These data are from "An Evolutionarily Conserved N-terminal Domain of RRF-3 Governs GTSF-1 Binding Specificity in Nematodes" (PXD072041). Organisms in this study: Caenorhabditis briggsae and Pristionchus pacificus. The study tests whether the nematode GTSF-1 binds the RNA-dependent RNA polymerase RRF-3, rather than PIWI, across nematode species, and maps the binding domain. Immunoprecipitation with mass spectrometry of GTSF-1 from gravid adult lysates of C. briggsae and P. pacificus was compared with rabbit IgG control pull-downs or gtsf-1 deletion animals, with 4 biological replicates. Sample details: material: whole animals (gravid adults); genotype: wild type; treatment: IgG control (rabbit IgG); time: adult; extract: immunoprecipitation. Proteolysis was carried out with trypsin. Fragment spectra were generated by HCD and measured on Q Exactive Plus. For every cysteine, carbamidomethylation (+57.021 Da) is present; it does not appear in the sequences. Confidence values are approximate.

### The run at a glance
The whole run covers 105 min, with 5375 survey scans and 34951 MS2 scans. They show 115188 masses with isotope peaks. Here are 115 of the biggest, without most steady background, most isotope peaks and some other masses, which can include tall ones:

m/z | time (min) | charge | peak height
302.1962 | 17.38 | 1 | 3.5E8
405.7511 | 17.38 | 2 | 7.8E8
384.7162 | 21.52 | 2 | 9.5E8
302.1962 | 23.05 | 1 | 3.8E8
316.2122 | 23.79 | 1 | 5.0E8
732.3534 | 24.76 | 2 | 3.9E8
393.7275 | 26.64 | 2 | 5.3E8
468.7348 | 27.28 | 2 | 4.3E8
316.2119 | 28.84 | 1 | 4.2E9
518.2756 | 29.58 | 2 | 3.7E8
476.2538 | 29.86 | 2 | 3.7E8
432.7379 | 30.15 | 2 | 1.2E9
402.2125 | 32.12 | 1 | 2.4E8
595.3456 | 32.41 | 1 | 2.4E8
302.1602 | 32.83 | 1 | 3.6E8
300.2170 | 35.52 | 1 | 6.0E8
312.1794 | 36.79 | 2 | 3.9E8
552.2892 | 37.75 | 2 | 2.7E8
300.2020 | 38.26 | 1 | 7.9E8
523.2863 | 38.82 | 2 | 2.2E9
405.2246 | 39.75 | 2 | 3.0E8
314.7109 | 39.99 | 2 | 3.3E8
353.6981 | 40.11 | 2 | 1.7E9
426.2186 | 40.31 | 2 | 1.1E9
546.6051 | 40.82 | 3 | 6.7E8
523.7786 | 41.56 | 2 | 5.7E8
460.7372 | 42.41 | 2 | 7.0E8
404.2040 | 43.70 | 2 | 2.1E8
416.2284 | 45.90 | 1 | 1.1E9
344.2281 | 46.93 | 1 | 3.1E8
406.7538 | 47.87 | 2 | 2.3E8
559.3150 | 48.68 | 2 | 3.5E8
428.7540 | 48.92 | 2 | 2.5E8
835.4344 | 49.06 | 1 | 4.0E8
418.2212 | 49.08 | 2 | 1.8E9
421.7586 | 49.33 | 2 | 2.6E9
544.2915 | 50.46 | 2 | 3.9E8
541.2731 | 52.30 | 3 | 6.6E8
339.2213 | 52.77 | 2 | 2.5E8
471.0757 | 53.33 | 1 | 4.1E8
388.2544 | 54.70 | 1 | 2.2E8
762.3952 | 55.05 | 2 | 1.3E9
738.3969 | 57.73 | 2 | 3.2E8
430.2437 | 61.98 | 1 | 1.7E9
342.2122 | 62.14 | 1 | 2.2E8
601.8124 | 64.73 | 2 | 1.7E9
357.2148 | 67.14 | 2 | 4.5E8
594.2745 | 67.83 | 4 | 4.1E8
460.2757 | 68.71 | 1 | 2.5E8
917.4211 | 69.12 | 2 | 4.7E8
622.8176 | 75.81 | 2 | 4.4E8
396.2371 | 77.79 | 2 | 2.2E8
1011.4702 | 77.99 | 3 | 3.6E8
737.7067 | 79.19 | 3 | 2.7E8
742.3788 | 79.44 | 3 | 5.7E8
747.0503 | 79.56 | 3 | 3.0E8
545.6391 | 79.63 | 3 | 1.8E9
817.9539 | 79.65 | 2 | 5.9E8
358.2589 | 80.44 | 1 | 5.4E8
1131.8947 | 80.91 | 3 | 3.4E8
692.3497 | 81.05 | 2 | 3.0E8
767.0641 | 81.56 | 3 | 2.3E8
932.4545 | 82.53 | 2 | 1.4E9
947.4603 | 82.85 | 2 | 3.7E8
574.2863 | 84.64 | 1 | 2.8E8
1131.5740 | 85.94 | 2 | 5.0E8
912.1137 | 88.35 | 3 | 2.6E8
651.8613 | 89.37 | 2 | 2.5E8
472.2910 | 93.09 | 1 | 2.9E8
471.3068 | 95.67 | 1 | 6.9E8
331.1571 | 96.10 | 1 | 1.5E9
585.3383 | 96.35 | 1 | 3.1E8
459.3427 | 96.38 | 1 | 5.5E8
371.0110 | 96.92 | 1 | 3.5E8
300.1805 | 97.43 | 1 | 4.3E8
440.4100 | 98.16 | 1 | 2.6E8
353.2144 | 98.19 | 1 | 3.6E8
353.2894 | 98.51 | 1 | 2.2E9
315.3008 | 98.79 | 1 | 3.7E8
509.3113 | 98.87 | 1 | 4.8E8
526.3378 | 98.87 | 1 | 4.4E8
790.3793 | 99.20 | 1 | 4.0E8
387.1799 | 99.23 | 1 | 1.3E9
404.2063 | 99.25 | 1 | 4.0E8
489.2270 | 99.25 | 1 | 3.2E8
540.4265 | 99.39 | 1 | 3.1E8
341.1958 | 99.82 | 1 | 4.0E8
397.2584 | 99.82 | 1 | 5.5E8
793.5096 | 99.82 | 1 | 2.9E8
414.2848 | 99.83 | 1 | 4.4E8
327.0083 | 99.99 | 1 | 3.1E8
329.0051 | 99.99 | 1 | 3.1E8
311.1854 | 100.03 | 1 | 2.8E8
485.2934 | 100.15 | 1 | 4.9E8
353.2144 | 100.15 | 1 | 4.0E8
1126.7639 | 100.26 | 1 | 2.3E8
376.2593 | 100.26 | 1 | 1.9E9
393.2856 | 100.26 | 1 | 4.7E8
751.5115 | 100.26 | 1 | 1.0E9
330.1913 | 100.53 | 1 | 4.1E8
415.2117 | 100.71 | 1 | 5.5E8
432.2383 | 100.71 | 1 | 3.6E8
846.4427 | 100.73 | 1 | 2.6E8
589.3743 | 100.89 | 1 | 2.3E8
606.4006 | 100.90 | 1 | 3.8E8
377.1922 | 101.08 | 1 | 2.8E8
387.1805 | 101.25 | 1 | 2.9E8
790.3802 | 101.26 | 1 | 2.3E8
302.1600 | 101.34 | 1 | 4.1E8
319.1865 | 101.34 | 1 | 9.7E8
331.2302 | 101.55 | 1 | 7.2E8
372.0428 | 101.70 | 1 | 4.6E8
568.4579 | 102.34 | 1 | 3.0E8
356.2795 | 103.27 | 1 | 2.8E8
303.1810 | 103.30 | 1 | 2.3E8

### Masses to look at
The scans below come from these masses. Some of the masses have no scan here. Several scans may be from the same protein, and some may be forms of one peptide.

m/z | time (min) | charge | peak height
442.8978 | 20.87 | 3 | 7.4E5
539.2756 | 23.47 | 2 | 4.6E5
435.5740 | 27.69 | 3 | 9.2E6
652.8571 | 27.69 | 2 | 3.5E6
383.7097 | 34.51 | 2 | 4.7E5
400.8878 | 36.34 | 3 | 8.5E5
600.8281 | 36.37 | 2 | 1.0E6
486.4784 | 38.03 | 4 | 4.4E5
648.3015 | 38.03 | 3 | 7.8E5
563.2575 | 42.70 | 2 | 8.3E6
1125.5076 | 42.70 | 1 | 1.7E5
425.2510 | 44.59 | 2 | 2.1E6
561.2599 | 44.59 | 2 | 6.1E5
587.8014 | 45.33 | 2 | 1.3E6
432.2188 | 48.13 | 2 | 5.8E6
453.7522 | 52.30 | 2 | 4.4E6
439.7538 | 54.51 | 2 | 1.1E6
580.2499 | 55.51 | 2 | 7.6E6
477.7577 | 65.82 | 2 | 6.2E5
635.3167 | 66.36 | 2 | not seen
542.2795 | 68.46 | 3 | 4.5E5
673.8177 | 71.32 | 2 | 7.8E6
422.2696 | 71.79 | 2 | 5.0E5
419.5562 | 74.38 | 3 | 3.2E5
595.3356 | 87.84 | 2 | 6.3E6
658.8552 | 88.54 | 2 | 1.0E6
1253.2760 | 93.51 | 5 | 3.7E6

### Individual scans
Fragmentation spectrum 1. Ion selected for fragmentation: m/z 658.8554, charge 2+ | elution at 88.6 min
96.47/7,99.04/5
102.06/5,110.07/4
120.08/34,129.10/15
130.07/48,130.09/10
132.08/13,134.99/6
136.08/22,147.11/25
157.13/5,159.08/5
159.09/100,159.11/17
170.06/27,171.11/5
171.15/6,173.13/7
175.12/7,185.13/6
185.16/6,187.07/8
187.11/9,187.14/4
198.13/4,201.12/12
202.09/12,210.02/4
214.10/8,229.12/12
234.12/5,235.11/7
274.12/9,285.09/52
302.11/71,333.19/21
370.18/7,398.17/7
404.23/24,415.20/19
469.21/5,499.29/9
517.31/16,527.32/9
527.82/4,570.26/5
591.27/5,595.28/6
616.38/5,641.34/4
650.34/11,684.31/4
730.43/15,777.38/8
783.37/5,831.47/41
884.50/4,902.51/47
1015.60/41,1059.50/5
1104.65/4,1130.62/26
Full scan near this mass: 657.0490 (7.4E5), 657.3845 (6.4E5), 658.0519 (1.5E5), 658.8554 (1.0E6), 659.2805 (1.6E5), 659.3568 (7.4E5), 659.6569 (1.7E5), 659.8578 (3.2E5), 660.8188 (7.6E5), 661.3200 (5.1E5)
Fragment matches: 159.09 = imm(W) | 302.11 = b2 | 902.51 = y8 | 831.47 = y7 | 1015.60 = y9 | 1130.62 = y10 | 147.11 = y1 | 404.23 = y3 | 333.19 = y2 | 415.20 = b3 | 517.31 = y4 | 730.43 = y6 | 129.10 = y1-H2O | 229.12 = DL internal | 201.12 = DL-CO internal | 650.34 = precursor-NH3 2+ | 130.09 = y1-NH3 | 274.12 = a2 | 499.29 = y9-H2O 2+ | 185.13 = LA internal | 616.38 = y5 | 783.37 = b7-NH3 | 157.13 = LA-CO internal | 884.50 = y8-H2O
Proposed peptide: WDLATNVLAWK (prob. 99%)
Source protein: Mboa-3 (WBGene00089709, A0A454XUY2, Pristionchus pacificus)

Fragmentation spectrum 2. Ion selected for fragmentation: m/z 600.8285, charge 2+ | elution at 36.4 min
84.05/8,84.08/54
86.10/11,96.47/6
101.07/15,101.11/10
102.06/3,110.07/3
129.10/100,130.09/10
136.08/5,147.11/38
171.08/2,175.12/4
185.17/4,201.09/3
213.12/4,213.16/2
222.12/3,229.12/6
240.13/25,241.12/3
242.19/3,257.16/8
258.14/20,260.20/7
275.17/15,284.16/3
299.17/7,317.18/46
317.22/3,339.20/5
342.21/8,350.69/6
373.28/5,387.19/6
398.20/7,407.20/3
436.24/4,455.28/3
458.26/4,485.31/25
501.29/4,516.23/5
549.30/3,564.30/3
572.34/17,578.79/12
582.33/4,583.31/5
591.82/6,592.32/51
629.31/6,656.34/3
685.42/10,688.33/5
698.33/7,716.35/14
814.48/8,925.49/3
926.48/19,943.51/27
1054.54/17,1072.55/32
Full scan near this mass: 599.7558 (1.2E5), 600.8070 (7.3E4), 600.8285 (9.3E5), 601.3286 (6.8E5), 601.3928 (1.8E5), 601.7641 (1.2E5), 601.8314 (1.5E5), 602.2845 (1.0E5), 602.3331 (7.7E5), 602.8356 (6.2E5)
Fragment matches: 129.10 = y1-H2O | 84.08 = imm(K-NH3) | 592.32 = precursor-NH3 2+ | 147.11 = y1 | 1072.55 = y9 | 943.51 = y8 | 240.13 = b2-H2O | 485.31 = y4 | 258.14 = b2 | 926.48 = b8 | 572.34 = y5 | 1054.54 = b9 | 101.07 = imm(Q) | 275.17 = y2 | 716.35 = b6 | 86.10 = imm(L/I) | 130.09 = y1-NH3 | 685.42 = y6 | 101.11 = a1 | 84.05 = imm(E-H2O) | 257.16 = y2-H2O | 698.33 = b6-H2O | 398.20 = b7-H2O 2+ | 591.82 = precursor-H2O 2+ | 387.19 = b3 | 629.31 = b5 | 339.20 = PLQ internal | 516.23 = b4 | 241.12 = b2-NH3 | 102.06 = imm(E) | 925.49 = y8-H2O | 407.20 = b7 2+
Proposed peptide: KEEELSPLQK (prob. 99%)
Source protein: Mboa-3 (WBGene00089709, A0A454XUY2, Pristionchus pacificus)

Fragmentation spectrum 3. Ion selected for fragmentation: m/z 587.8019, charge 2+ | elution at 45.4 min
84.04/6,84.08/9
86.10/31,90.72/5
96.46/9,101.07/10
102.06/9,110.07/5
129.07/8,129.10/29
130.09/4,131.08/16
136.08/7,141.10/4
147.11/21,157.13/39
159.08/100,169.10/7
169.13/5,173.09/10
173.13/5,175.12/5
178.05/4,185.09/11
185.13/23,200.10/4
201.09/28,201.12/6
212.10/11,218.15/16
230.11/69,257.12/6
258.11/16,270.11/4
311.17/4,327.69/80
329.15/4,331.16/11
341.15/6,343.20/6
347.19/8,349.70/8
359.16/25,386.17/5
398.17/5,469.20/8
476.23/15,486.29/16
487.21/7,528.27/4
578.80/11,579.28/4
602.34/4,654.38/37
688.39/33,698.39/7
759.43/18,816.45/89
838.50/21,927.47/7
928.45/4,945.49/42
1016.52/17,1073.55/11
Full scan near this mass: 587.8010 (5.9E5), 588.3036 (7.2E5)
Fragment matches: 159.08 = b2 | 816.45 = y8 | 230.11 = b3 | 945.49 = y9 | 688.39 = y6 | 86.10 = imm(L/I) | 129.10 = y1-H2O | 201.09 = AE internal | 359.16 = b4 | 147.11 = y1 | 759.43 = y7 | 1016.52 = y10 | 258.11 = GAE internal | 218.15 = y2 | 131.08 = a2 | 476.23 = y4 | 331.16 = a4 | 1073.55 = y11 | 212.10 = b3-H2O | 578.80 = precursor-H2O 2+ | 101.07 = GA-CO internal | 173.09 = AE-CO internal | 84.08 = imm(K-NH3) | 102.06 = imm(E) | 347.19 = y3 | 129.07 = GA internal | 469.20 = b6-H2O | 487.21 = b6 | 927.47 = y9-H2O | 201.12 = y2-NH3 | 84.04 = imm(E-H2O) | 341.15 = b4-H2O | 398.17 = b5-H2O | 130.09 = y1-NH3 | 329.15 = AEGA internal | 928.45 = y9-NH3 | 528.27 = y11-H2O 2+
Proposed peptide: TGAEGAVLEEAK (prob. 99%)
Source protein: Kinesin heavy chain (WBGene00106891, A0A2A6CQW9, Pristionchus pacificus)

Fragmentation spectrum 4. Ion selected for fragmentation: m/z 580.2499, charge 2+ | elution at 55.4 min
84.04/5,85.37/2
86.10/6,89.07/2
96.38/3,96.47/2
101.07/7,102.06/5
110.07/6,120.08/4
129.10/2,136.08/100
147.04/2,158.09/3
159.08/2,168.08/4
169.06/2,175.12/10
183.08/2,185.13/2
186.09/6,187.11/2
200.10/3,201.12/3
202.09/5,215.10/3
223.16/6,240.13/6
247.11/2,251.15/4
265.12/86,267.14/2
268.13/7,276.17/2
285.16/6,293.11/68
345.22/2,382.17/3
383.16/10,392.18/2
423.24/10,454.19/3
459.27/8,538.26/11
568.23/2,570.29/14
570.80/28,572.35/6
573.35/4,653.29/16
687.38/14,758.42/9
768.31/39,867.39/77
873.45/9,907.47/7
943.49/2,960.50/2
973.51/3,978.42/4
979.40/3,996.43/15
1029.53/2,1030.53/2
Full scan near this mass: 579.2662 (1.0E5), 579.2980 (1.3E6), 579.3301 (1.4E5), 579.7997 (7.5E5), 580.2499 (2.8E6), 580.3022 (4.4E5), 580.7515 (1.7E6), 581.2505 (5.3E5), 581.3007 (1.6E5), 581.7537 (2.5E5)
Fragment matches: 136.08 = imm(Y) | 265.12 = a2 | 867.39 = y7 | 293.11 = b2 | 768.31 = y6 | 653.29 = y5 | 996.43 = y8 | 538.26 = y4 | 175.12 = y1 | 423.24 = y3 | 102.06 = imm(E) | 84.04 = imm(E-H2O) | 978.42 = y8-H2O | 120.08 = imm(F) | 215.10 = VD internal | 158.09 = y1-NH3 | 979.40 = y8-NH3 | 276.17 = y2 | 187.11 = VD-CO internal | 392.18 = b3
Proposed peptide: YEVDDDFTR (prob. 99%)
Source protein: glucuronosyltransferase (WBGene00091933, A0A2A6CZ85, Pristionchus pacificus)
Probably co-isolated: QGVDADINGLR, 2+, precursor 579.30. Ions: 186.09 = b2 | 285.16 = b3 | 345.22 = y3 | 459.27 = y4 | 572.35 = y5 | 687.38 = y6 | 758.42 = y7 | 873.45 = y8 | 1029.53 = y10

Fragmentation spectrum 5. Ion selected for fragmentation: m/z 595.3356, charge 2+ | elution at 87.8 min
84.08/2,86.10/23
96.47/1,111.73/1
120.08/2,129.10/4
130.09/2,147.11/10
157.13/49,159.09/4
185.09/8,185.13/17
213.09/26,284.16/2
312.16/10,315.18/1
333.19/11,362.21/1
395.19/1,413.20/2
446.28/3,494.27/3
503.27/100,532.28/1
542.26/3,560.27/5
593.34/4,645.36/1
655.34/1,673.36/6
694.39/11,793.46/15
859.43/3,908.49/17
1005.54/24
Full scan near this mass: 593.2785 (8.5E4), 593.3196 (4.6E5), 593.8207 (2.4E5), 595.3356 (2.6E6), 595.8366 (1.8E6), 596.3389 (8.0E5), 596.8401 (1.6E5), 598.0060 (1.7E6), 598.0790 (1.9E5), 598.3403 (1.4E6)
Fragment matches: 503.27 = y8 2+ | 157.13 = a2 | 213.09 = PD internal | 1005.54 = y8 | 86.10 = imm(L/I) | 185.13 = b2 | 908.49 = y7 | 793.46 = y6 | 333.19 = y2 | 694.39 = y5 | 147.11 = y1 | 312.16 = PDV internal | 185.09 = PD-CO internal | 673.36 = PDVTFI internal | 560.27 = PDVTF internal | 593.34 = y4 | 159.09 = imm(W) | 129.10 = y1-H2O | 446.28 = y3 | 494.27 = y8-H2O 2+ | 413.20 = PDVT internal | 130.09 = y1-NH3 | 120.08 = imm(F) | 84.08 = imm(K-NH3) | 362.21 = TFI internal | 315.18 = y2-H2O
Proposed peptide: ALPDVTFIWK (prob. 99%)
Source protein: glucuronosyltransferase (WBGene00091933, A0A2A6CZ85, Pristionchus pacificus)

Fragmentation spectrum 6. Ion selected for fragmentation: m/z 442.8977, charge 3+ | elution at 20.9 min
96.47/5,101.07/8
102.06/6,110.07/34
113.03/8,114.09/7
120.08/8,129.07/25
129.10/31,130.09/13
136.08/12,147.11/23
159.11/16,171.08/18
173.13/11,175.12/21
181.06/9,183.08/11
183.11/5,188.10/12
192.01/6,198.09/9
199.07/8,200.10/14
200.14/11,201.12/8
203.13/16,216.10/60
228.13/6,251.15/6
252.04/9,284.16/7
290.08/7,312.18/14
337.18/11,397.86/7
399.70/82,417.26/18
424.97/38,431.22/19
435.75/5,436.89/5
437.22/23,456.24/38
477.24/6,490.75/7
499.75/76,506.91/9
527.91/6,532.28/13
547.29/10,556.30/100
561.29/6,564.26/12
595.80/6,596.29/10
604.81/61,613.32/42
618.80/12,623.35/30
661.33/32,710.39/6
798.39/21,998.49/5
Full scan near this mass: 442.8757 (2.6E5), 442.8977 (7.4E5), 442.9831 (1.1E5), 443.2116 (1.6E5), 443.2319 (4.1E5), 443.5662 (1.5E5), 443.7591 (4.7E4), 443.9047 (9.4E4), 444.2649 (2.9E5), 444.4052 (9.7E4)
Fragment matches: 556.30 = y9 2+ | 399.70 = y6 2+ | 499.75 = y8 2+ | 604.81 = y10-NH3 2+ | 216.10 = b2 | 613.32 = y10 2+ | 456.24 = y7 2+ | 110.07 = imm(H) | 661.33 = y5 | 437.22 = precursor-NH3 3+ | 798.39 = y6 | 175.12 = y1 | 417.26 = y3 | 532.28 = y4 | 188.10 = a2 | 173.13 = LS-CO internal | 200.14 = NL-CO internal | 547.29 = y9-H2O 2+ | 198.09 = b2-H2O | 199.07 = b2-NH3 | 201.12 = LS internal | 490.75 = y8-H2O 2+ | 102.06 = imm(E) | 228.13 = NL internal | 251.15 = IH internal | 183.11 = LS-H2O internal | 436.89 = precursor-H2O 3+
Proposed peptide: TNLSIHEDKNR (prob. 99%)
Source protein: Kinesin heavy chain (WBGene00106891, A0A2A6CQW9, Pristionchus pacificus)

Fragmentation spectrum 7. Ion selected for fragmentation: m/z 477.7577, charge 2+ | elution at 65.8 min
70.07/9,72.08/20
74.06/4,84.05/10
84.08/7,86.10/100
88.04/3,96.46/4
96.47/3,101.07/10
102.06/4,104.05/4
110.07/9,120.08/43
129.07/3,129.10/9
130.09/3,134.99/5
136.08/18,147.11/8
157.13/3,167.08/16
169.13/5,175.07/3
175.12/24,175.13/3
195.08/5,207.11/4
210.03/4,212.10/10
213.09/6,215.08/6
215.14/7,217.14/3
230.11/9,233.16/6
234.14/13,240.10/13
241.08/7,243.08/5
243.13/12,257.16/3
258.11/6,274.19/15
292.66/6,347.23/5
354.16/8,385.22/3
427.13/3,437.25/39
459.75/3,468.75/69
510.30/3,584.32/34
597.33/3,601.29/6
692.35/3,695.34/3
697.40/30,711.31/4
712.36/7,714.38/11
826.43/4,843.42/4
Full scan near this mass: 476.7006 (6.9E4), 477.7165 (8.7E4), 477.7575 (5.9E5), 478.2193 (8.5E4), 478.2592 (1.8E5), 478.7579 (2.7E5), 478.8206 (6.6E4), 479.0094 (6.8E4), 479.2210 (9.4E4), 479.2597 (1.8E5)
Fragment matches: 86.10 = imm(L/I) | 468.75 = precursor-H2O 2+ | 120.08 = imm(F) | 437.25 = y3 | 584.32 = y4 | 697.40 = y5 | 175.12 = y1 | 72.08 = imm(V) | 136.08 = imm(Y) | 274.19 = y2 | 240.10 = b2-H2O | 243.13 = EL internal | 84.05 = imm(E-H2O) | 101.07 = a1 | 230.11 = a2 | 354.16 = b3-NH3 | 241.08 = b2-NH3 | 215.14 = EL-CO internal | 258.11 = b2 | 292.66 = y4 2+ | 102.06 = imm(E) | 257.16 = y2-NH3
Proposed peptide: QELFYVR (prob. 99%)
Source protein: N-alpha-acetyltransferase 20 (WBGene00099914, A0A2A6CR50, Pristionchus pacificus)

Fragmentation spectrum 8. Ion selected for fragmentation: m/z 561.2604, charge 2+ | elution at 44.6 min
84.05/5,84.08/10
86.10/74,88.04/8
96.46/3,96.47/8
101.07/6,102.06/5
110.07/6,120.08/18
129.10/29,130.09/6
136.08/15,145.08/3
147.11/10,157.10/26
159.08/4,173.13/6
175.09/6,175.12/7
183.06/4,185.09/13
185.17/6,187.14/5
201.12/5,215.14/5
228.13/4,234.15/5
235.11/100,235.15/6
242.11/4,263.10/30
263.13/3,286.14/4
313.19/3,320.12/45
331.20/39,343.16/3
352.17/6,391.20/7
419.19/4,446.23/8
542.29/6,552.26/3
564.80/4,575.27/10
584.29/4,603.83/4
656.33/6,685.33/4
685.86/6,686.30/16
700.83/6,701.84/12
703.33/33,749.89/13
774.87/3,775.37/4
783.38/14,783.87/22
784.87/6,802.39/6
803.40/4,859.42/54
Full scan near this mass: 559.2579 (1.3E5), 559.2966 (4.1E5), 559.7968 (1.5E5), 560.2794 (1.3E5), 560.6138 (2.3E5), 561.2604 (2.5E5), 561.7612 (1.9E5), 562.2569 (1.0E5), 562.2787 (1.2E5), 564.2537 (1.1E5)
Fragment matches: 235.11 = a2 | 859.42 = y8 | 320.12 = b3 | 331.20 = y3 | 703.33 = y6 | 263.10 = b2 | 129.10 = y1-H2O | 157.10 = GV internal | 120.08 = imm(F) | 686.30 = y6-NH3 | 185.09 = PS internal | 575.27 = y5 | 147.11 = y1 | 84.08 = imm(K-NH3) | 88.04 = a1 | 446.23 = y4 | 391.20 = a4 | 101.07 = imm(Q) | 352.17 = y6 2+ | 130.09 = y1-NH3 | 234.15 = y2 | 102.06 = imm(E) | 84.05 = imm(E-H2O) | 419.19 = b4 | 228.13 = VQ internal | 552.26 = precursor-H2O 2+ | 313.19 = y3-H2O | 343.16 = y6-H2O 2+
Proposed peptide: DFGVQEDPSK (prob. 99%)
Source protein: N-alpha-acetyltransferase 20 (WBGene00099914, A0A2A6CR50, Pristionchus pacificus)

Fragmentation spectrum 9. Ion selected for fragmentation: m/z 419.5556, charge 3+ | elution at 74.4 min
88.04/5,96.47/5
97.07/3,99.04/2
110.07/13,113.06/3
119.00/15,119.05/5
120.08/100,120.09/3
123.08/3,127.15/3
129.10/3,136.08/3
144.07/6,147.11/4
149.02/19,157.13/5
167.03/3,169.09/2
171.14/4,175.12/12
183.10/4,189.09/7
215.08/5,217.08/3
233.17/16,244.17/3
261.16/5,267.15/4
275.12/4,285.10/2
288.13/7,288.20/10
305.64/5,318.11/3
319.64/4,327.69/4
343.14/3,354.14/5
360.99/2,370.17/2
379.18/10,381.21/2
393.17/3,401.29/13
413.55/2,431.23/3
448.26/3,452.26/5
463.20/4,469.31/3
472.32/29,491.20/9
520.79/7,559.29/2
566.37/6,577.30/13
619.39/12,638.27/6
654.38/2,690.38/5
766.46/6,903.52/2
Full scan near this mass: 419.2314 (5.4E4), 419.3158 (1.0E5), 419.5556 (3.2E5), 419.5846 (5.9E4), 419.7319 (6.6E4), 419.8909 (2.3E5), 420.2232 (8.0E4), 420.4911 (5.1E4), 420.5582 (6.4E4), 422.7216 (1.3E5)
Fragment matches: 120.08 = imm(F) | 472.32 = y4 | 110.07 = imm(H) | 401.29 = y3 | 175.12 = y1 | 619.39 = y5 | 288.20 = y2 | 491.20 = b4 | 189.09 = a2 | 520.79 = y8 2+ | 638.27 = b5 | 766.46 = y6 | 452.26 = y7 2+ | 354.14 = b3 | 88.04 = a1 | 463.20 = a4 | 319.64 = b5 2+ | 275.12 = HH internal | 393.17 = b6 2+ | 217.08 = b2 | 413.55 = precursor-H2O 3+ | 381.21 = y9 3+ | 903.52 = y7
Proposed peptide: DTHHFFALLR (prob. 99%)
Source protein: PDZ domain-containing protein (WBGene00111334, A0A2A6D0U8, Pristionchus pacificus)

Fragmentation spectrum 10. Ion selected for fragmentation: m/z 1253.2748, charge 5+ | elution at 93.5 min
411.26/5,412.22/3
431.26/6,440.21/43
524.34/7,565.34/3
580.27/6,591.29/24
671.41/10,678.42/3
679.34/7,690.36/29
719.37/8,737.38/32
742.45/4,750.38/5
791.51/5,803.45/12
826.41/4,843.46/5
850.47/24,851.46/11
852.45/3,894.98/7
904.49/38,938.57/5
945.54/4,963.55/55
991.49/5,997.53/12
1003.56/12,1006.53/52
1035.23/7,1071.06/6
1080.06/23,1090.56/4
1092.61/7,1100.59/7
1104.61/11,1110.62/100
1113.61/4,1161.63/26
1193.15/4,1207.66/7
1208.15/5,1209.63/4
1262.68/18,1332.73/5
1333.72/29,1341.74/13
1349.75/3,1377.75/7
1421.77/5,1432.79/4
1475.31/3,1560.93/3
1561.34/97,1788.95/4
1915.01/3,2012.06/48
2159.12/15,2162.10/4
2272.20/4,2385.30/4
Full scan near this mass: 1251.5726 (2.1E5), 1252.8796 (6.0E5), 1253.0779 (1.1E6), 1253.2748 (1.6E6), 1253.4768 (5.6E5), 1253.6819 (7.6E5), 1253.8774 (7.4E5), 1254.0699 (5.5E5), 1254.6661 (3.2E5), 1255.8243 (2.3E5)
Fragment matches: -
Proposed peptide: unknown

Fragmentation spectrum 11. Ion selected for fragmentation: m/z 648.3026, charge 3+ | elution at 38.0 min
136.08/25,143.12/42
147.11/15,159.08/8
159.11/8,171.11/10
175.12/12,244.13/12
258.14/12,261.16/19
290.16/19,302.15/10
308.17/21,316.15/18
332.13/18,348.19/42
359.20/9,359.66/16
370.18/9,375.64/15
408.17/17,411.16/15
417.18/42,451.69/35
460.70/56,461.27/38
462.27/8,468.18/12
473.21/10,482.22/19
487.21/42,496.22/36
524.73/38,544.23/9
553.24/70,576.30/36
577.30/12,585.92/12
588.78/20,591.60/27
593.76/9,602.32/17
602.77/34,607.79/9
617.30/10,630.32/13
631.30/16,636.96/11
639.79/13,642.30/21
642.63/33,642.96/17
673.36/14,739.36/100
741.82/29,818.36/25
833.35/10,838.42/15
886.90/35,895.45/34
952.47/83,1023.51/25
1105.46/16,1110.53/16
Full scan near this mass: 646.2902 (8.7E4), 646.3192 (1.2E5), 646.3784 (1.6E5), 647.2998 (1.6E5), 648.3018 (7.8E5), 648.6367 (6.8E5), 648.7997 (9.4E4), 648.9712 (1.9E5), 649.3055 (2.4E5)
Fragment matches: 739.36 = y6 | 952.47 = y9 | 553.24 = b12 2+ | 460.70 = b9 2+ | 348.19 = y3 | 487.21 = b10-H2O 2+ | 417.18 = b8 2+ | 143.12 = a2 | 461.27 = y4 | 524.73 = b11 2+ | 496.22 = b10 2+ | 576.30 = y5 | 451.69 = b9-H2O 2+ | 886.90 = y17 2+ | 602.77 = b13 2+ | 895.45 = y8 | 642.63 = precursor-NH3 3+ | 741.82 = b15 2+ | 591.60 = y17 3+ | 818.36 = y16 2+ | 136.08 = imm(Y) | 1023.51 = y10 | 308.17 = b3 | 642.30 = precursor-H2O 3+ | 261.16 = y2 | 290.16 = b3-H2O | 316.15 = b6 2+ | 408.17 = b8-H2O 2+ | 1110.53 = y11 | 1105.46 = b12 | 359.66 = b7 2+ | 631.30 = b6 | 411.16 = GEHS internal | 147.11 = y1 | 838.42 = y7 | 244.13 = y2-NH3 | 171.11 = b2 | 833.35 = b8 | 544.23 = b12-H2O 2+ | 593.76 = b13-H2O 2+ | 370.18 = y6 2+ | 159.08 = SA internal
Proposed peptide: GIHGEHSDSAGGVYDISNK (prob. 99%)
Source protein: arginine kinase (WBGene00104857, A0A2A6BA60, Pristionchus pacificus)

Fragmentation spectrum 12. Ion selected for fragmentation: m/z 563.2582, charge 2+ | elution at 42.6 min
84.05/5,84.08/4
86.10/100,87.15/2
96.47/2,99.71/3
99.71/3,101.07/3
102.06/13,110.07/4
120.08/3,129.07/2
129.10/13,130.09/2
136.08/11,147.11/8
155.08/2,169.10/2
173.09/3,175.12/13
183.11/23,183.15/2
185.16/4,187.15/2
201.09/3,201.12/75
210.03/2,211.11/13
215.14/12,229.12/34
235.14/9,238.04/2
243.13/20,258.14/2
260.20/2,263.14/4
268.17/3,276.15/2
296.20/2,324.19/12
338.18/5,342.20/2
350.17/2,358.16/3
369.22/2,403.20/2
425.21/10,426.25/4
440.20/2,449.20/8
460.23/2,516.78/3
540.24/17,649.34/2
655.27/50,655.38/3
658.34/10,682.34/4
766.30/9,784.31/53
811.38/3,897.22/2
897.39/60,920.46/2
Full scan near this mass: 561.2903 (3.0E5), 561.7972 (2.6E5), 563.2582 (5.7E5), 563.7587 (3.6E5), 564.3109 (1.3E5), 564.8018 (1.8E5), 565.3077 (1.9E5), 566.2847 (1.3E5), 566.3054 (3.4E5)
Fragment matches: 86.10 = imm(L/I) | 201.12 = a2 | 897.39 = y7 | 784.31 = y6 | 655.27 = y5 | 229.12 = b2 | 243.13 = LE internal | 540.24 = y4 | 175.12 = y1 | 102.06 = a1 | 211.11 = b2-H2O | 215.14 = LE-CO internal | 324.19 = b3-H2O | 136.08 = imm(Y) | 425.21 = y3 | 766.30 = y6-H2O | 449.20 = y7 2+ | 84.05 = imm(E-H2O) | 338.18 = y2 | 358.16 = LED internal | 440.20 = y7-H2O 2+ | 342.20 = b3
Proposed peptide: EVLEDDSYR (prob. 99%)
Source protein: glucuronosyltransferase (WBGene00091933, A0A2A6CZ85, Pristionchus pacificus)

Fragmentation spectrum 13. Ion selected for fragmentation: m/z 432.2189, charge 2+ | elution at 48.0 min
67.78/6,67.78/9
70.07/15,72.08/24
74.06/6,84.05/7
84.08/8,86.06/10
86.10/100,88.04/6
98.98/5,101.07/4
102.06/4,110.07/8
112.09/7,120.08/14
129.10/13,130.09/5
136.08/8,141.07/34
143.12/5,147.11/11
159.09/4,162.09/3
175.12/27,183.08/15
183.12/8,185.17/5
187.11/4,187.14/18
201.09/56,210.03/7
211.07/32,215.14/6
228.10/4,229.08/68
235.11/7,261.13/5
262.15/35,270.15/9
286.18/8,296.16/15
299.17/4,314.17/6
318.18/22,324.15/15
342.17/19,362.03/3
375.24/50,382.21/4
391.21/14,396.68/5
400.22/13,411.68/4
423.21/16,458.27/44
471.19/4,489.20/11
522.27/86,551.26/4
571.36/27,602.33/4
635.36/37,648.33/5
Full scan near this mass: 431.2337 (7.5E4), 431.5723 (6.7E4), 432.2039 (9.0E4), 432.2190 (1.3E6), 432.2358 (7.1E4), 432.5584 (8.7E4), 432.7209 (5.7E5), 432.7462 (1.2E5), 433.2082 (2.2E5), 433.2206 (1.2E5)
Fragment matches: 86.10 = imm(L/I) | 522.27 = y4 | 229.08 = b2 | 201.09 = a2 | 375.24 = y3 | 458.27 = y4-CH4SO | 635.36 = y5 | 211.07 = b2-H2O | 175.12 = y1 | 571.36 = y5-CH4SO | 318.18 = y5 2+ | 342.17 = b3 | 423.21 = precursor-H2O 2+ | 324.15 = b3-H2O | 400.22 = precursor-CH4SO 2+ | 489.20 = b4 | 286.18 = y5-CH4SO 2+ | 84.05 = imm(E-H2O) | 112.09 = imm(R-NH3) | 314.17 = a3 | 261.13 = IM[Oxidation] internal | 102.06 = imm(E) | 471.19 = b4-H2O
Proposed peptide: [Acetyl]-GEIM[Oxidation]SIR (prob. 45%); alternatively [Acetyl]-GEM[Oxidation]ISIR (prob. 25%)
The peaks leave doubt about the order of one residue pair.

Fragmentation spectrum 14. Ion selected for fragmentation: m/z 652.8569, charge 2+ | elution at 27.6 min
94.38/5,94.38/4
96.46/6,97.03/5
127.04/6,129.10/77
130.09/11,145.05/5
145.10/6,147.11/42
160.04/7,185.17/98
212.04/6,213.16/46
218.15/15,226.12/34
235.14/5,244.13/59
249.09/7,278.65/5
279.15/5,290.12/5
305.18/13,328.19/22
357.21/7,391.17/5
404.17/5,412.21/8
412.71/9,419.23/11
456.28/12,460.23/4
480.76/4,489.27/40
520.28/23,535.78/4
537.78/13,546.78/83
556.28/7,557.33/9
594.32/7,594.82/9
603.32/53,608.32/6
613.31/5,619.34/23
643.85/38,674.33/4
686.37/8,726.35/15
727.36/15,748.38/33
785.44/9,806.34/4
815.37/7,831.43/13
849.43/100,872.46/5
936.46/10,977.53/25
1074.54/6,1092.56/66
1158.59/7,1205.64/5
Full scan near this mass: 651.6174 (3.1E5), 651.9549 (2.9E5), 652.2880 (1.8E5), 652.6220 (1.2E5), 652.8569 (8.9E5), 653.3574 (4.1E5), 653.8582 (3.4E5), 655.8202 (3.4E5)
Fragment matches: 849.43 = y8 | 185.17 = a2 | 546.78 = y10 2+ | 129.10 = y1-H2O | 1092.56 = y10 | 244.13 = DK internal | 603.32 = y11 2+ | 213.16 = b2 | 147.11 = y1 | 489.27 = y9 2+ | 643.85 = precursor-H2O 2+ | 748.38 = y7 | 977.53 = y9 | 619.34 = y6 | 520.28 = y5 | 328.19 = b3 | 218.15 = y2 | 305.18 = y3 | 831.43 = y8-H2O | 537.78 = y10-H2O 2+ | 456.28 = b4 | 130.09 = y1-NH3 | 419.23 = y4 | 785.44 = b7 | 557.33 = b5 | 594.82 = y11-NH3 2+ | 686.37 = b6 | 357.21 = LDK internal | 594.32 = y11-H2O 2+ | 1074.54 = y10-H2O | 1205.64 = y11
Proposed peptide: VLDKTEVTNSAK (prob. 99%)
Source protein: glucuronosyltransferase (WBGene00091933, A0A2A6CZ85, Pristionchus pacificus)

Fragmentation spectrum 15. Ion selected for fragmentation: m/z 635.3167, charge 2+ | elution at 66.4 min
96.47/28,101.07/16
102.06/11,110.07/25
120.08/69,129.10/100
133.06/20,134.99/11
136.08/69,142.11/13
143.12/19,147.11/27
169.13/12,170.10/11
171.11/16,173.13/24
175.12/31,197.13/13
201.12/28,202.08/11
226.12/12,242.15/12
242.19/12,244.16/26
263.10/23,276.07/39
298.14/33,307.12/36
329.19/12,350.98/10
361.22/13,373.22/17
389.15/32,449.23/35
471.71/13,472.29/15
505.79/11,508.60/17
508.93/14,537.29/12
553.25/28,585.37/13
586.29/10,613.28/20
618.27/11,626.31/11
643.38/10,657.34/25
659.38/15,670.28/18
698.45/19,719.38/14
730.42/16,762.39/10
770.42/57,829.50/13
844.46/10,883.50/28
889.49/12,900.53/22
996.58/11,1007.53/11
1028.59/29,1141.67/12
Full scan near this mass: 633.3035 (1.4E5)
Fragment matches: 120.08 = imm(F) | 136.08 = imm(Y) | 175.12 = y1 | 263.10 = b2 | 730.42 = y7 | 659.38 = y6 | 361.22 = y3 | 626.31 = precursor-H2O 2+ | 1007.53 = y9 | 844.46 = y8
Proposed peptide: FDYNANAISVR (prob. 99%)
Source protein: polynucleotide adenylyltransferase (WBGene00278521, A0A2A6C584, Pristionchus pacificus)

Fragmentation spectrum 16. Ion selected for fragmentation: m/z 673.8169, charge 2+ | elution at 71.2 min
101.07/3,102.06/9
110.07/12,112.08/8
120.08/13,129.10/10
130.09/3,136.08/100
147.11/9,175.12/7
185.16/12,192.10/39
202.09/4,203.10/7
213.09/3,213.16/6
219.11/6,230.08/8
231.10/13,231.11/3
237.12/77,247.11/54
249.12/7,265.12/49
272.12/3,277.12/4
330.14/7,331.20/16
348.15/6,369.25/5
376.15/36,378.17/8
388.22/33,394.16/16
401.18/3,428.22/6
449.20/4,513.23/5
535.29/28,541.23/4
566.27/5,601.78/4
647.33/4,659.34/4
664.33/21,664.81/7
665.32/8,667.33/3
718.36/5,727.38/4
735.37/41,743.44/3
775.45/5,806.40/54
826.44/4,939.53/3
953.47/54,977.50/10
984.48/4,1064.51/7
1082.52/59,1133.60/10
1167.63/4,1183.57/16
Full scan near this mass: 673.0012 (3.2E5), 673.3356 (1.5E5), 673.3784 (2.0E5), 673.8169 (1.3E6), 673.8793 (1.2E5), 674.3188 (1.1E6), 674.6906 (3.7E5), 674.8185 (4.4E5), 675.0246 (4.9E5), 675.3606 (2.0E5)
Fragment matches: 136.08 = imm(Y) | 237.12 = a2 | 1082.52 = y10 | 806.40 = y8 | 953.47 = y9 | 247.11 = b2-H2O | 265.12 = b2 | 735.37 = y7 | 376.15 = b3-H2O | 388.22 = y4 | 535.29 = y5 | 664.33 = y6 | 1183.57 = y11 | 394.16 = b3 | 331.20 = y3 | 231.10 = TE internal | 120.08 = imm(F) | 129.10 = y1-H2O | 147.11 = y1 | 102.06 = imm(E) | 378.17 = TEF internal | 330.14 = EFA-H2O internal | 203.10 = TE-CO internal | 664.81 = precursor-H2O 2+ | 249.12 = EF-CO internal | 1064.51 = y10-H2O | 219.11 = FA internal | 348.15 = EFA internal | 513.23 = a4 | 277.12 = EF internal | 449.20 = TEFA internal | 541.23 = b4 | 130.09 = y1-NH3 | 213.09 = TE-H2O internal | 272.12 = AAE internal
Proposed peptide: YTEFAAEFGPSK (prob. 99%)
Source protein: glucuronosyltransferase (WBGene00091933, A0A2A6CZ85, Pristionchus pacificus)

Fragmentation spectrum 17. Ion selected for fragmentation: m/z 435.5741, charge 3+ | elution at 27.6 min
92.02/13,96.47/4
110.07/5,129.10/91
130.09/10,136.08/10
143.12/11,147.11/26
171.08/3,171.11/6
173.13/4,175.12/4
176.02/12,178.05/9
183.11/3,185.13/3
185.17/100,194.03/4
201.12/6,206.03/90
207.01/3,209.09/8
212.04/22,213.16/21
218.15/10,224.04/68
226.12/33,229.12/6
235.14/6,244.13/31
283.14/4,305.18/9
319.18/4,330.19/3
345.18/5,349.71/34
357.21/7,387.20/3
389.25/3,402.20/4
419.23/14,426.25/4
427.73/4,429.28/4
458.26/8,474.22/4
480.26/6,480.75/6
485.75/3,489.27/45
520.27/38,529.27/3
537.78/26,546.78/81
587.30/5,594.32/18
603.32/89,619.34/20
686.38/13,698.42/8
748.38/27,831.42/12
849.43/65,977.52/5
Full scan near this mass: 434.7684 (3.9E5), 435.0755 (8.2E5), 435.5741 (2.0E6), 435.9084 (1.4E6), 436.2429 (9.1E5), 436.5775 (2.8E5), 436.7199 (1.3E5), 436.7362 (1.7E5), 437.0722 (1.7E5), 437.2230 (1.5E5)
The same neutral mass as scan 14, in a different charge state and at about the same time. Shared peaks include scan 14's y5, y6, y7, y8, y9, y9 2+, y10 2+ and y11 2+.
Fragment matches: 185.17 = a2 | 129.10 = y1-H2O | 603.32 = y11 2+ | 546.78 = y10 2+ | 849.43 = y8 | 489.27 = y9 2+ | 520.27 = y5 | 244.13 = DK internal | 748.38 = y7 | 147.11 = y1 | 537.78 = y10-H2O 2+ | 213.16 = b2 | 619.34 = y6 | 594.32 = y11-H2O 2+ | 419.23 = y4 | 686.38 = b6 | 831.42 = y8-H2O | 130.09 = y1-NH3 | 218.15 = y2 | 305.18 = y3 | 458.26 = LDKT internal | 357.21 = LDK internal | 480.75 = y9-NH3 2+ | 229.12 = LD internal | 201.12 = y2-NH3 | 480.26 = y9-H2O 2+ | 345.18 = DKT internal | 977.52 = y9 | 402.20 = y4-NH3 | 474.22 = DKTE internal
Proposed peptide: VLDKTEVTNSAK (prob. 99%)
Source protein: glucuronosyltransferase (WBGene00091933, A0A2A6CZ85, Pristionchus pacificus)

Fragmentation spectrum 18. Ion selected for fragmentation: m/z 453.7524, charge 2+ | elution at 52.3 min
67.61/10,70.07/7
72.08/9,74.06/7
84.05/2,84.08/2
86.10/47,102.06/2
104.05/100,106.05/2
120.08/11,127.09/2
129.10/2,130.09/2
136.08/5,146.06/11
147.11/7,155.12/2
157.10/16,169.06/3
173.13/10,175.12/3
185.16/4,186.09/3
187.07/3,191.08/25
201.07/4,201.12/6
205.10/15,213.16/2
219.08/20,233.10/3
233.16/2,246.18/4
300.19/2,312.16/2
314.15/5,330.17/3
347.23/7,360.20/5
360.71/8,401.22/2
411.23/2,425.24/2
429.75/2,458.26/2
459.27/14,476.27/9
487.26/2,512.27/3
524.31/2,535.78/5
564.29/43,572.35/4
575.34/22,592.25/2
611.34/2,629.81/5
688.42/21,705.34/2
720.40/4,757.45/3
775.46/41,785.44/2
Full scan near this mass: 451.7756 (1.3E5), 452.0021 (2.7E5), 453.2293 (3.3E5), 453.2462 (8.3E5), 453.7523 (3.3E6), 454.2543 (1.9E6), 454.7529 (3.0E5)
Fragment matches: 104.05 = imm(M) | 86.10 = imm(L/I) | 775.46 = y7 | 191.08 = a2 | 575.34 = y5 | 688.42 = y6 | 219.08 = b2 | 173.13 = SI-CO internal | 476.27 = y4 | 72.08 = imm(V) | 147.11 = y1 | 74.06 = imm(T) | 347.23 = y3 | 201.12 = SI internal | 314.15 = b3-H2O | 201.07 = b2-H2O | 246.18 = y2 | 185.16 = IV-CO internal | 757.45 = y7-H2O | 330.17 = VET internal | 129.10 = y1-H2O | 213.16 = IV internal | 84.05 = imm(E-H2O) | 312.16 = VET-H2O internal | 130.09 = y1-NH3 | 102.06 = imm(E) | 84.08 = imm(K-NH3) | 300.19 = SIV internal | 458.26 = y4-H2O
Proposed peptide: MSIVETVK (prob. 99%)
Source protein: glucuronosyltransferase (WBGene00091933, A0A2A6CZ85, Pristionchus pacificus)

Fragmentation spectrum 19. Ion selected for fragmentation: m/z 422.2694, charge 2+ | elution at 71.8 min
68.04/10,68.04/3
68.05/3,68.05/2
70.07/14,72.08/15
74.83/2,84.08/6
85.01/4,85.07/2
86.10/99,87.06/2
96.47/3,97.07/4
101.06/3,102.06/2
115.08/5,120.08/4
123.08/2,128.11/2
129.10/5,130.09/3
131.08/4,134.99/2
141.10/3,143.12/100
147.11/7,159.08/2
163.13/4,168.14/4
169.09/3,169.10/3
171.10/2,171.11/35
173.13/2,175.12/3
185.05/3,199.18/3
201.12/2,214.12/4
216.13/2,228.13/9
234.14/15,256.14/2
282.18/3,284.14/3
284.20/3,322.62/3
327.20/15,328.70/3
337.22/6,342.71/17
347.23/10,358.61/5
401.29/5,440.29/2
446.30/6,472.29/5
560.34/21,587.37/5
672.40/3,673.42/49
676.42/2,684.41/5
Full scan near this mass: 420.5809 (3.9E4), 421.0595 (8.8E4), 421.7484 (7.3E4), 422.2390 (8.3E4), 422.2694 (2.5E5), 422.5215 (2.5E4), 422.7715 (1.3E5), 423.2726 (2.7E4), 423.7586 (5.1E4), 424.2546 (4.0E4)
Fragment matches: 143.12 = a2 | 86.10 = imm(L/I) | 673.42 = y6 | 171.11 = b2 | 560.34 = y5 | 72.08 = imm(V) | 327.20 = LNV internal | 234.14 = y2 | 347.23 = y3 | 228.13 = LN internal | 147.11 = y1 | 84.08 = imm(K-NH3) | 446.30 = y4 | 337.22 = y6 2+ | 129.10 = y1-H2O | 214.12 = NV internal | 130.09 = y1-NH3 | 328.70 = y6-NH3 2+ | 284.20 = b3 | 440.29 = LLNV internal | 173.13 = IS-CO internal | 201.12 = IS internal | 216.13 = y2-H2O | 87.06 = imm(N)
Proposed peptide: GLLNVISK (prob. 99%)
Source protein: Methionine aminopeptidase 2 (WBGene00276995, A0A2A6BYL1, Pristionchus pacificus)

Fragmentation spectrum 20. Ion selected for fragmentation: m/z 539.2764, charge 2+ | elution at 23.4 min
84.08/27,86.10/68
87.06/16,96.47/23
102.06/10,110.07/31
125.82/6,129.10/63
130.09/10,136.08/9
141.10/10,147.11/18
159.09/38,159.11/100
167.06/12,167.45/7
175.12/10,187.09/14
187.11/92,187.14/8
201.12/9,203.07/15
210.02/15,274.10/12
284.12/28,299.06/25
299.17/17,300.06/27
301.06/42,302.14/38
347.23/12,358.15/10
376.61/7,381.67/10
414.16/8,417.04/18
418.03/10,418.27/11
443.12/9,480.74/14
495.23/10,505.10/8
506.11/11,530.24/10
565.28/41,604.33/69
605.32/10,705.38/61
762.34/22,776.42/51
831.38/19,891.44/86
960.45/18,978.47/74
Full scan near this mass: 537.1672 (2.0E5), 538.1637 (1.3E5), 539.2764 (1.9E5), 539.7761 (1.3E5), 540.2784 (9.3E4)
Fragment matches: 159.11 = a2 | 187.11 = b2 | 891.44 = y9 | 978.47 = y10 | 604.33 = y6 | 129.10 = y1-H2O | 705.38 = y7 | 776.42 = y8 | 302.14 = b3 | 284.12 = b3-H2O | 84.08 = imm(K-NH3) | 147.11 = y1 | 203.07 = SD internal | 480.74 = y10-H2O 2+ | 274.10 = SDA internal | 347.23 = y3 | 418.27 = y4 | 102.06 = imm(E) | 130.09 = y1-NH3 | 201.12 = TV internal
Proposed peptide: VSDATGEATVK (prob. 99%)
Source protein: Sugar transporter SWEET1 (WBGene00107058, A0A2A6B4L0, Pristionchus pacificus)

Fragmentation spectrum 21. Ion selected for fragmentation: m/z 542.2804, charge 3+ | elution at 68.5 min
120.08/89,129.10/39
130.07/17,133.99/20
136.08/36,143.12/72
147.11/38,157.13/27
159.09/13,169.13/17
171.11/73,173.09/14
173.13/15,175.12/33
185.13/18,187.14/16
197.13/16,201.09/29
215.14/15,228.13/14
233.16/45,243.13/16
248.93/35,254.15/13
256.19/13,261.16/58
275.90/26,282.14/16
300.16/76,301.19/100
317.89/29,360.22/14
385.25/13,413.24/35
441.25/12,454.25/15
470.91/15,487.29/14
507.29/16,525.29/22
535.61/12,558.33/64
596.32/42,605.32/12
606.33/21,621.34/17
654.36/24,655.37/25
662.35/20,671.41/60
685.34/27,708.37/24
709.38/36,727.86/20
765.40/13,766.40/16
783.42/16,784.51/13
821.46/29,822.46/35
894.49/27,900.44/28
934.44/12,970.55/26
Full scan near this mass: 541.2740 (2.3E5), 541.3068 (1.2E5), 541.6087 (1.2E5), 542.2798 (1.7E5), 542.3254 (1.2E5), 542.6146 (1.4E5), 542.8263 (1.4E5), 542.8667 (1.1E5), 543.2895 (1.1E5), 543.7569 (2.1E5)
Fragment matches: 171.11 = b2 | 143.12 = a2 | 596.32 = y6 | 175.12 = y1 | 894.49 = y9 | 525.29 = y5 | 727.86 = y14 2+ | 662.35 = y13 2+ | 454.25 = y4 | 605.32 = y12 2+
Proposed peptide: AVMNDTVGQLAAAAHR (prob. 99%)
Source protein: Phosphotransferase (WBGene00117051, A0A2A6CM80, Pristionchus pacificus)

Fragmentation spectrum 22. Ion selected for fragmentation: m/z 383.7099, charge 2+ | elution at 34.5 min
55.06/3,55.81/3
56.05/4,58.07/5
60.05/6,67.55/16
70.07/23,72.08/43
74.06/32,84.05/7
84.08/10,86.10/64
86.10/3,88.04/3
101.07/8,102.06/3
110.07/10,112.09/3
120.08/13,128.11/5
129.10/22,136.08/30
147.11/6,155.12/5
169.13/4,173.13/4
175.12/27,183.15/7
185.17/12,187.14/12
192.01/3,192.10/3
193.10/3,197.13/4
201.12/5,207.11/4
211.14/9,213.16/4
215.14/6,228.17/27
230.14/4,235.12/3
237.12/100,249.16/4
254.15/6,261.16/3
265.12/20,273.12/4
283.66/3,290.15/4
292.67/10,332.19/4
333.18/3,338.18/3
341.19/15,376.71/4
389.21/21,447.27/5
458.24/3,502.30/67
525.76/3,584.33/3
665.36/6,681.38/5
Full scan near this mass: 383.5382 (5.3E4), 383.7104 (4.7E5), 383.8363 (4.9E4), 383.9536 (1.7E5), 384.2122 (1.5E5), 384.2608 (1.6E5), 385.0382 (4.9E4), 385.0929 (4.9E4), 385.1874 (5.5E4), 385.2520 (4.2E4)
Fragment matches: 237.12 = a2 | 502.30 = y5 | 86.10 = imm(L/I) | 74.06 = a1 | 136.08 = imm(Y) | 129.10 = y1-H2O | 389.21 = y4 | 265.12 = b2 | 84.08 = imm(K-NH3) | 147.11 = y1 | 665.36 = y6 | 201.12 = y2-NH3 | 332.19 = y3 | 333.18 = y6 2+
Proposed peptide: TYIGNAK (prob. 75%)
Source protein: CUB-like domain-containing protein (L3Y34_009450, A0AAE9D1Y4, Caenorhabditis briggsae), if the peptide is right

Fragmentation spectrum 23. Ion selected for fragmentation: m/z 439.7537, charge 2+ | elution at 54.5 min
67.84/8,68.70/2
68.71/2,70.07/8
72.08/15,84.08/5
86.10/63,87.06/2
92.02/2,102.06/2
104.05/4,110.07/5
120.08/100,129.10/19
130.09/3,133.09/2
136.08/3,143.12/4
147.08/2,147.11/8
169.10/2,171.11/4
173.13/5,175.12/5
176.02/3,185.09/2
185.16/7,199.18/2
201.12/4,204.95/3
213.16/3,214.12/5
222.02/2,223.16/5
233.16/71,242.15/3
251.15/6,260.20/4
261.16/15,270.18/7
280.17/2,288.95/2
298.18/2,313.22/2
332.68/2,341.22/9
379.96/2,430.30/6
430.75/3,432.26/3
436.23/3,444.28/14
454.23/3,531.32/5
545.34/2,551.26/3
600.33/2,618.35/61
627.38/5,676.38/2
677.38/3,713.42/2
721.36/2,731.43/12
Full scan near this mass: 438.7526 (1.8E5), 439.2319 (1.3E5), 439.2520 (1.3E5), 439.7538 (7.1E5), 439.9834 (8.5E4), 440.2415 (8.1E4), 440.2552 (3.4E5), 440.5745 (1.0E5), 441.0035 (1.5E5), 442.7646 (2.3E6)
Fragment matches: 120.08 = imm(F) | 233.16 = a2 | 86.10 = imm(L/I) | 618.35 = y6 | 129.10 = y1-H2O | 261.16 = b2 | 444.28 = y4 | 731.43 = y7 | 70.07 = imm(P) | 147.11 = y1 | 173.13 = LS-CO internal | 531.32 = y5 | 84.08 = imm(K-NH3) | 201.12 = LS internal | 260.20 = y2 | 130.09 = y1-NH3 | 430.75 = precursor-H2O 2+ | 600.33 = y6-H2O | 280.17 = PSL-H2O internal | 713.42 = y7-H2O | 298.18 = PSL internal | 185.09 = SP internal
Proposed peptide: FLSSPSLK (prob. 99%)
Source protein: Mboa-3 (WBGene00089709, A0A454XUY2, Pristionchus pacificus)

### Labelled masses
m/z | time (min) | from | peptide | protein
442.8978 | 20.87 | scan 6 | TNLSIHEDKNR | Kinesin heavy chain (A0A2A6CQW9)
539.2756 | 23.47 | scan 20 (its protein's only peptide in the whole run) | VSDATGEATVK | Sugar transporter SWEET1 (A0A2A6B4L0) (rests on one peptide)
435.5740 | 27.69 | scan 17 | VLDKTEVTNSAK | glucuronosyltransferase (A0A2A6CZ85)
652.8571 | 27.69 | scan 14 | VLDKTEVTNSAK | glucuronosyltransferase (A0A2A6CZ85)
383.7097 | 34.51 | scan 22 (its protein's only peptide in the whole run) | TYIGNAK (uncertain) | CUB-like domain-containing protein (A0AAE9D1Y4), if the peptide is right (rests on one peptide)
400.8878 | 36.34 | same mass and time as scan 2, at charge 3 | KEEELSPLQK | Mboa-3 (A0A454XUY2)
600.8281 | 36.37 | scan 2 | KEEELSPLQK | Mboa-3 (A0A454XUY2)
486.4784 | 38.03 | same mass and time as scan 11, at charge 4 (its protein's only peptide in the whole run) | GIHGEHSDSAGGVYDISNK | arginine kinase (A0A2A6BA60) (rests on one peptide)
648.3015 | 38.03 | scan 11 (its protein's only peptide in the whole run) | GIHGEHSDSAGGVYDISNK | arginine kinase (A0A2A6BA60) (rests on one peptide)
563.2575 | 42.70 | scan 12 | EVLEDDSYR | glucuronosyltransferase (A0A2A6CZ85)
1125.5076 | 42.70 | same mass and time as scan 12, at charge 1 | EVLEDDSYR | glucuronosyltransferase (A0A2A6CZ85)
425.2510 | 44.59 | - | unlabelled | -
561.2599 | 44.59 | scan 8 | DFGVQEDPSK | N-alpha-acetyltransferase 20 (A0A2A6CR50)
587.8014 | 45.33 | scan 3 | TGAEGAVLEEAK | Kinesin heavy chain (A0A2A6CQW9)
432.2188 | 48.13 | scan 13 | [Acetyl]-GEIM[Oxidation]SIR (only a guess) | -
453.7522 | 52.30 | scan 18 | MSIVETVK | glucuronosyltransferase (A0A2A6CZ85)
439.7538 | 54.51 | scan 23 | FLSSPSLK | Mboa-3 (A0A454XUY2)
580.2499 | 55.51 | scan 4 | YEVDDDFTR | glucuronosyltransferase (A0A2A6CZ85)
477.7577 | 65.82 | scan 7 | QELFYVR | N-alpha-acetyltransferase 20 (A0A2A6CR50)
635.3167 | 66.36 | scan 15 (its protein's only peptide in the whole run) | FDYNANAISVR | polynucleotide adenylyltransferase (A0A2A6C584) (rests on one peptide)
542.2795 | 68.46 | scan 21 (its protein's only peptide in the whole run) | AVMNDTVGQLAAAAHR | Phosphotransferase (A0A2A6CM80) (rests on one peptide)
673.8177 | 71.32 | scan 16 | YTEFAAEFGPSK | glucuronosyltransferase (A0A2A6CZ85)
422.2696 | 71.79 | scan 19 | GLLNVISK | Methionine aminopeptidase 2 (A0A2A6BYL1)
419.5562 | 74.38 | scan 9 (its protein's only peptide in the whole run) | DTHHFFALLR | PDZ domain-containing protein (A0A2A6D0U8) (rests on one peptide)
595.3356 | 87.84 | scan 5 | ALPDVTFIWK | glucuronosyltransferase (A0A2A6CZ85)
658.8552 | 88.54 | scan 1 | WDLATNVLAWK | Mboa-3 (A0A454XUY2)
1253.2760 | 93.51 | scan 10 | unlabelled | -

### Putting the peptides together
- Scans 1, 2 and 23: 3 peptides of Mboa-3 (WBGene00089709, A0A454XUY2, Pristionchus pacificus). These scans cover residues 153-162, 301-311 and 389-396 of its 477 residues.
- Scans 3 and 6: 2 peptides of Kinesin heavy chain (WBGene00106891, A0A2A6CQW9, Pristionchus pacificus). These scans cover residues 569-579 and 659-670 of its 1364 residues.
- Scans 4, 5, 12, 14, 16, 17 and 18: 6 peptides of glucuronosyltransferase (WBGene00091933, A0A2A6CZ85, Pristionchus pacificus). These scans cover residues 3450-3476, 3558-3569, 3576-3584 and 3608-3619 of its 3673 residues.
- Scans 7 and 8: 2 peptides of N-alpha-acetyltransferase 20 (WBGene00099914, A0A2A6CR50, Pristionchus pacificus). These scans cover residues 40-46 and 57-66 of its 314 residues.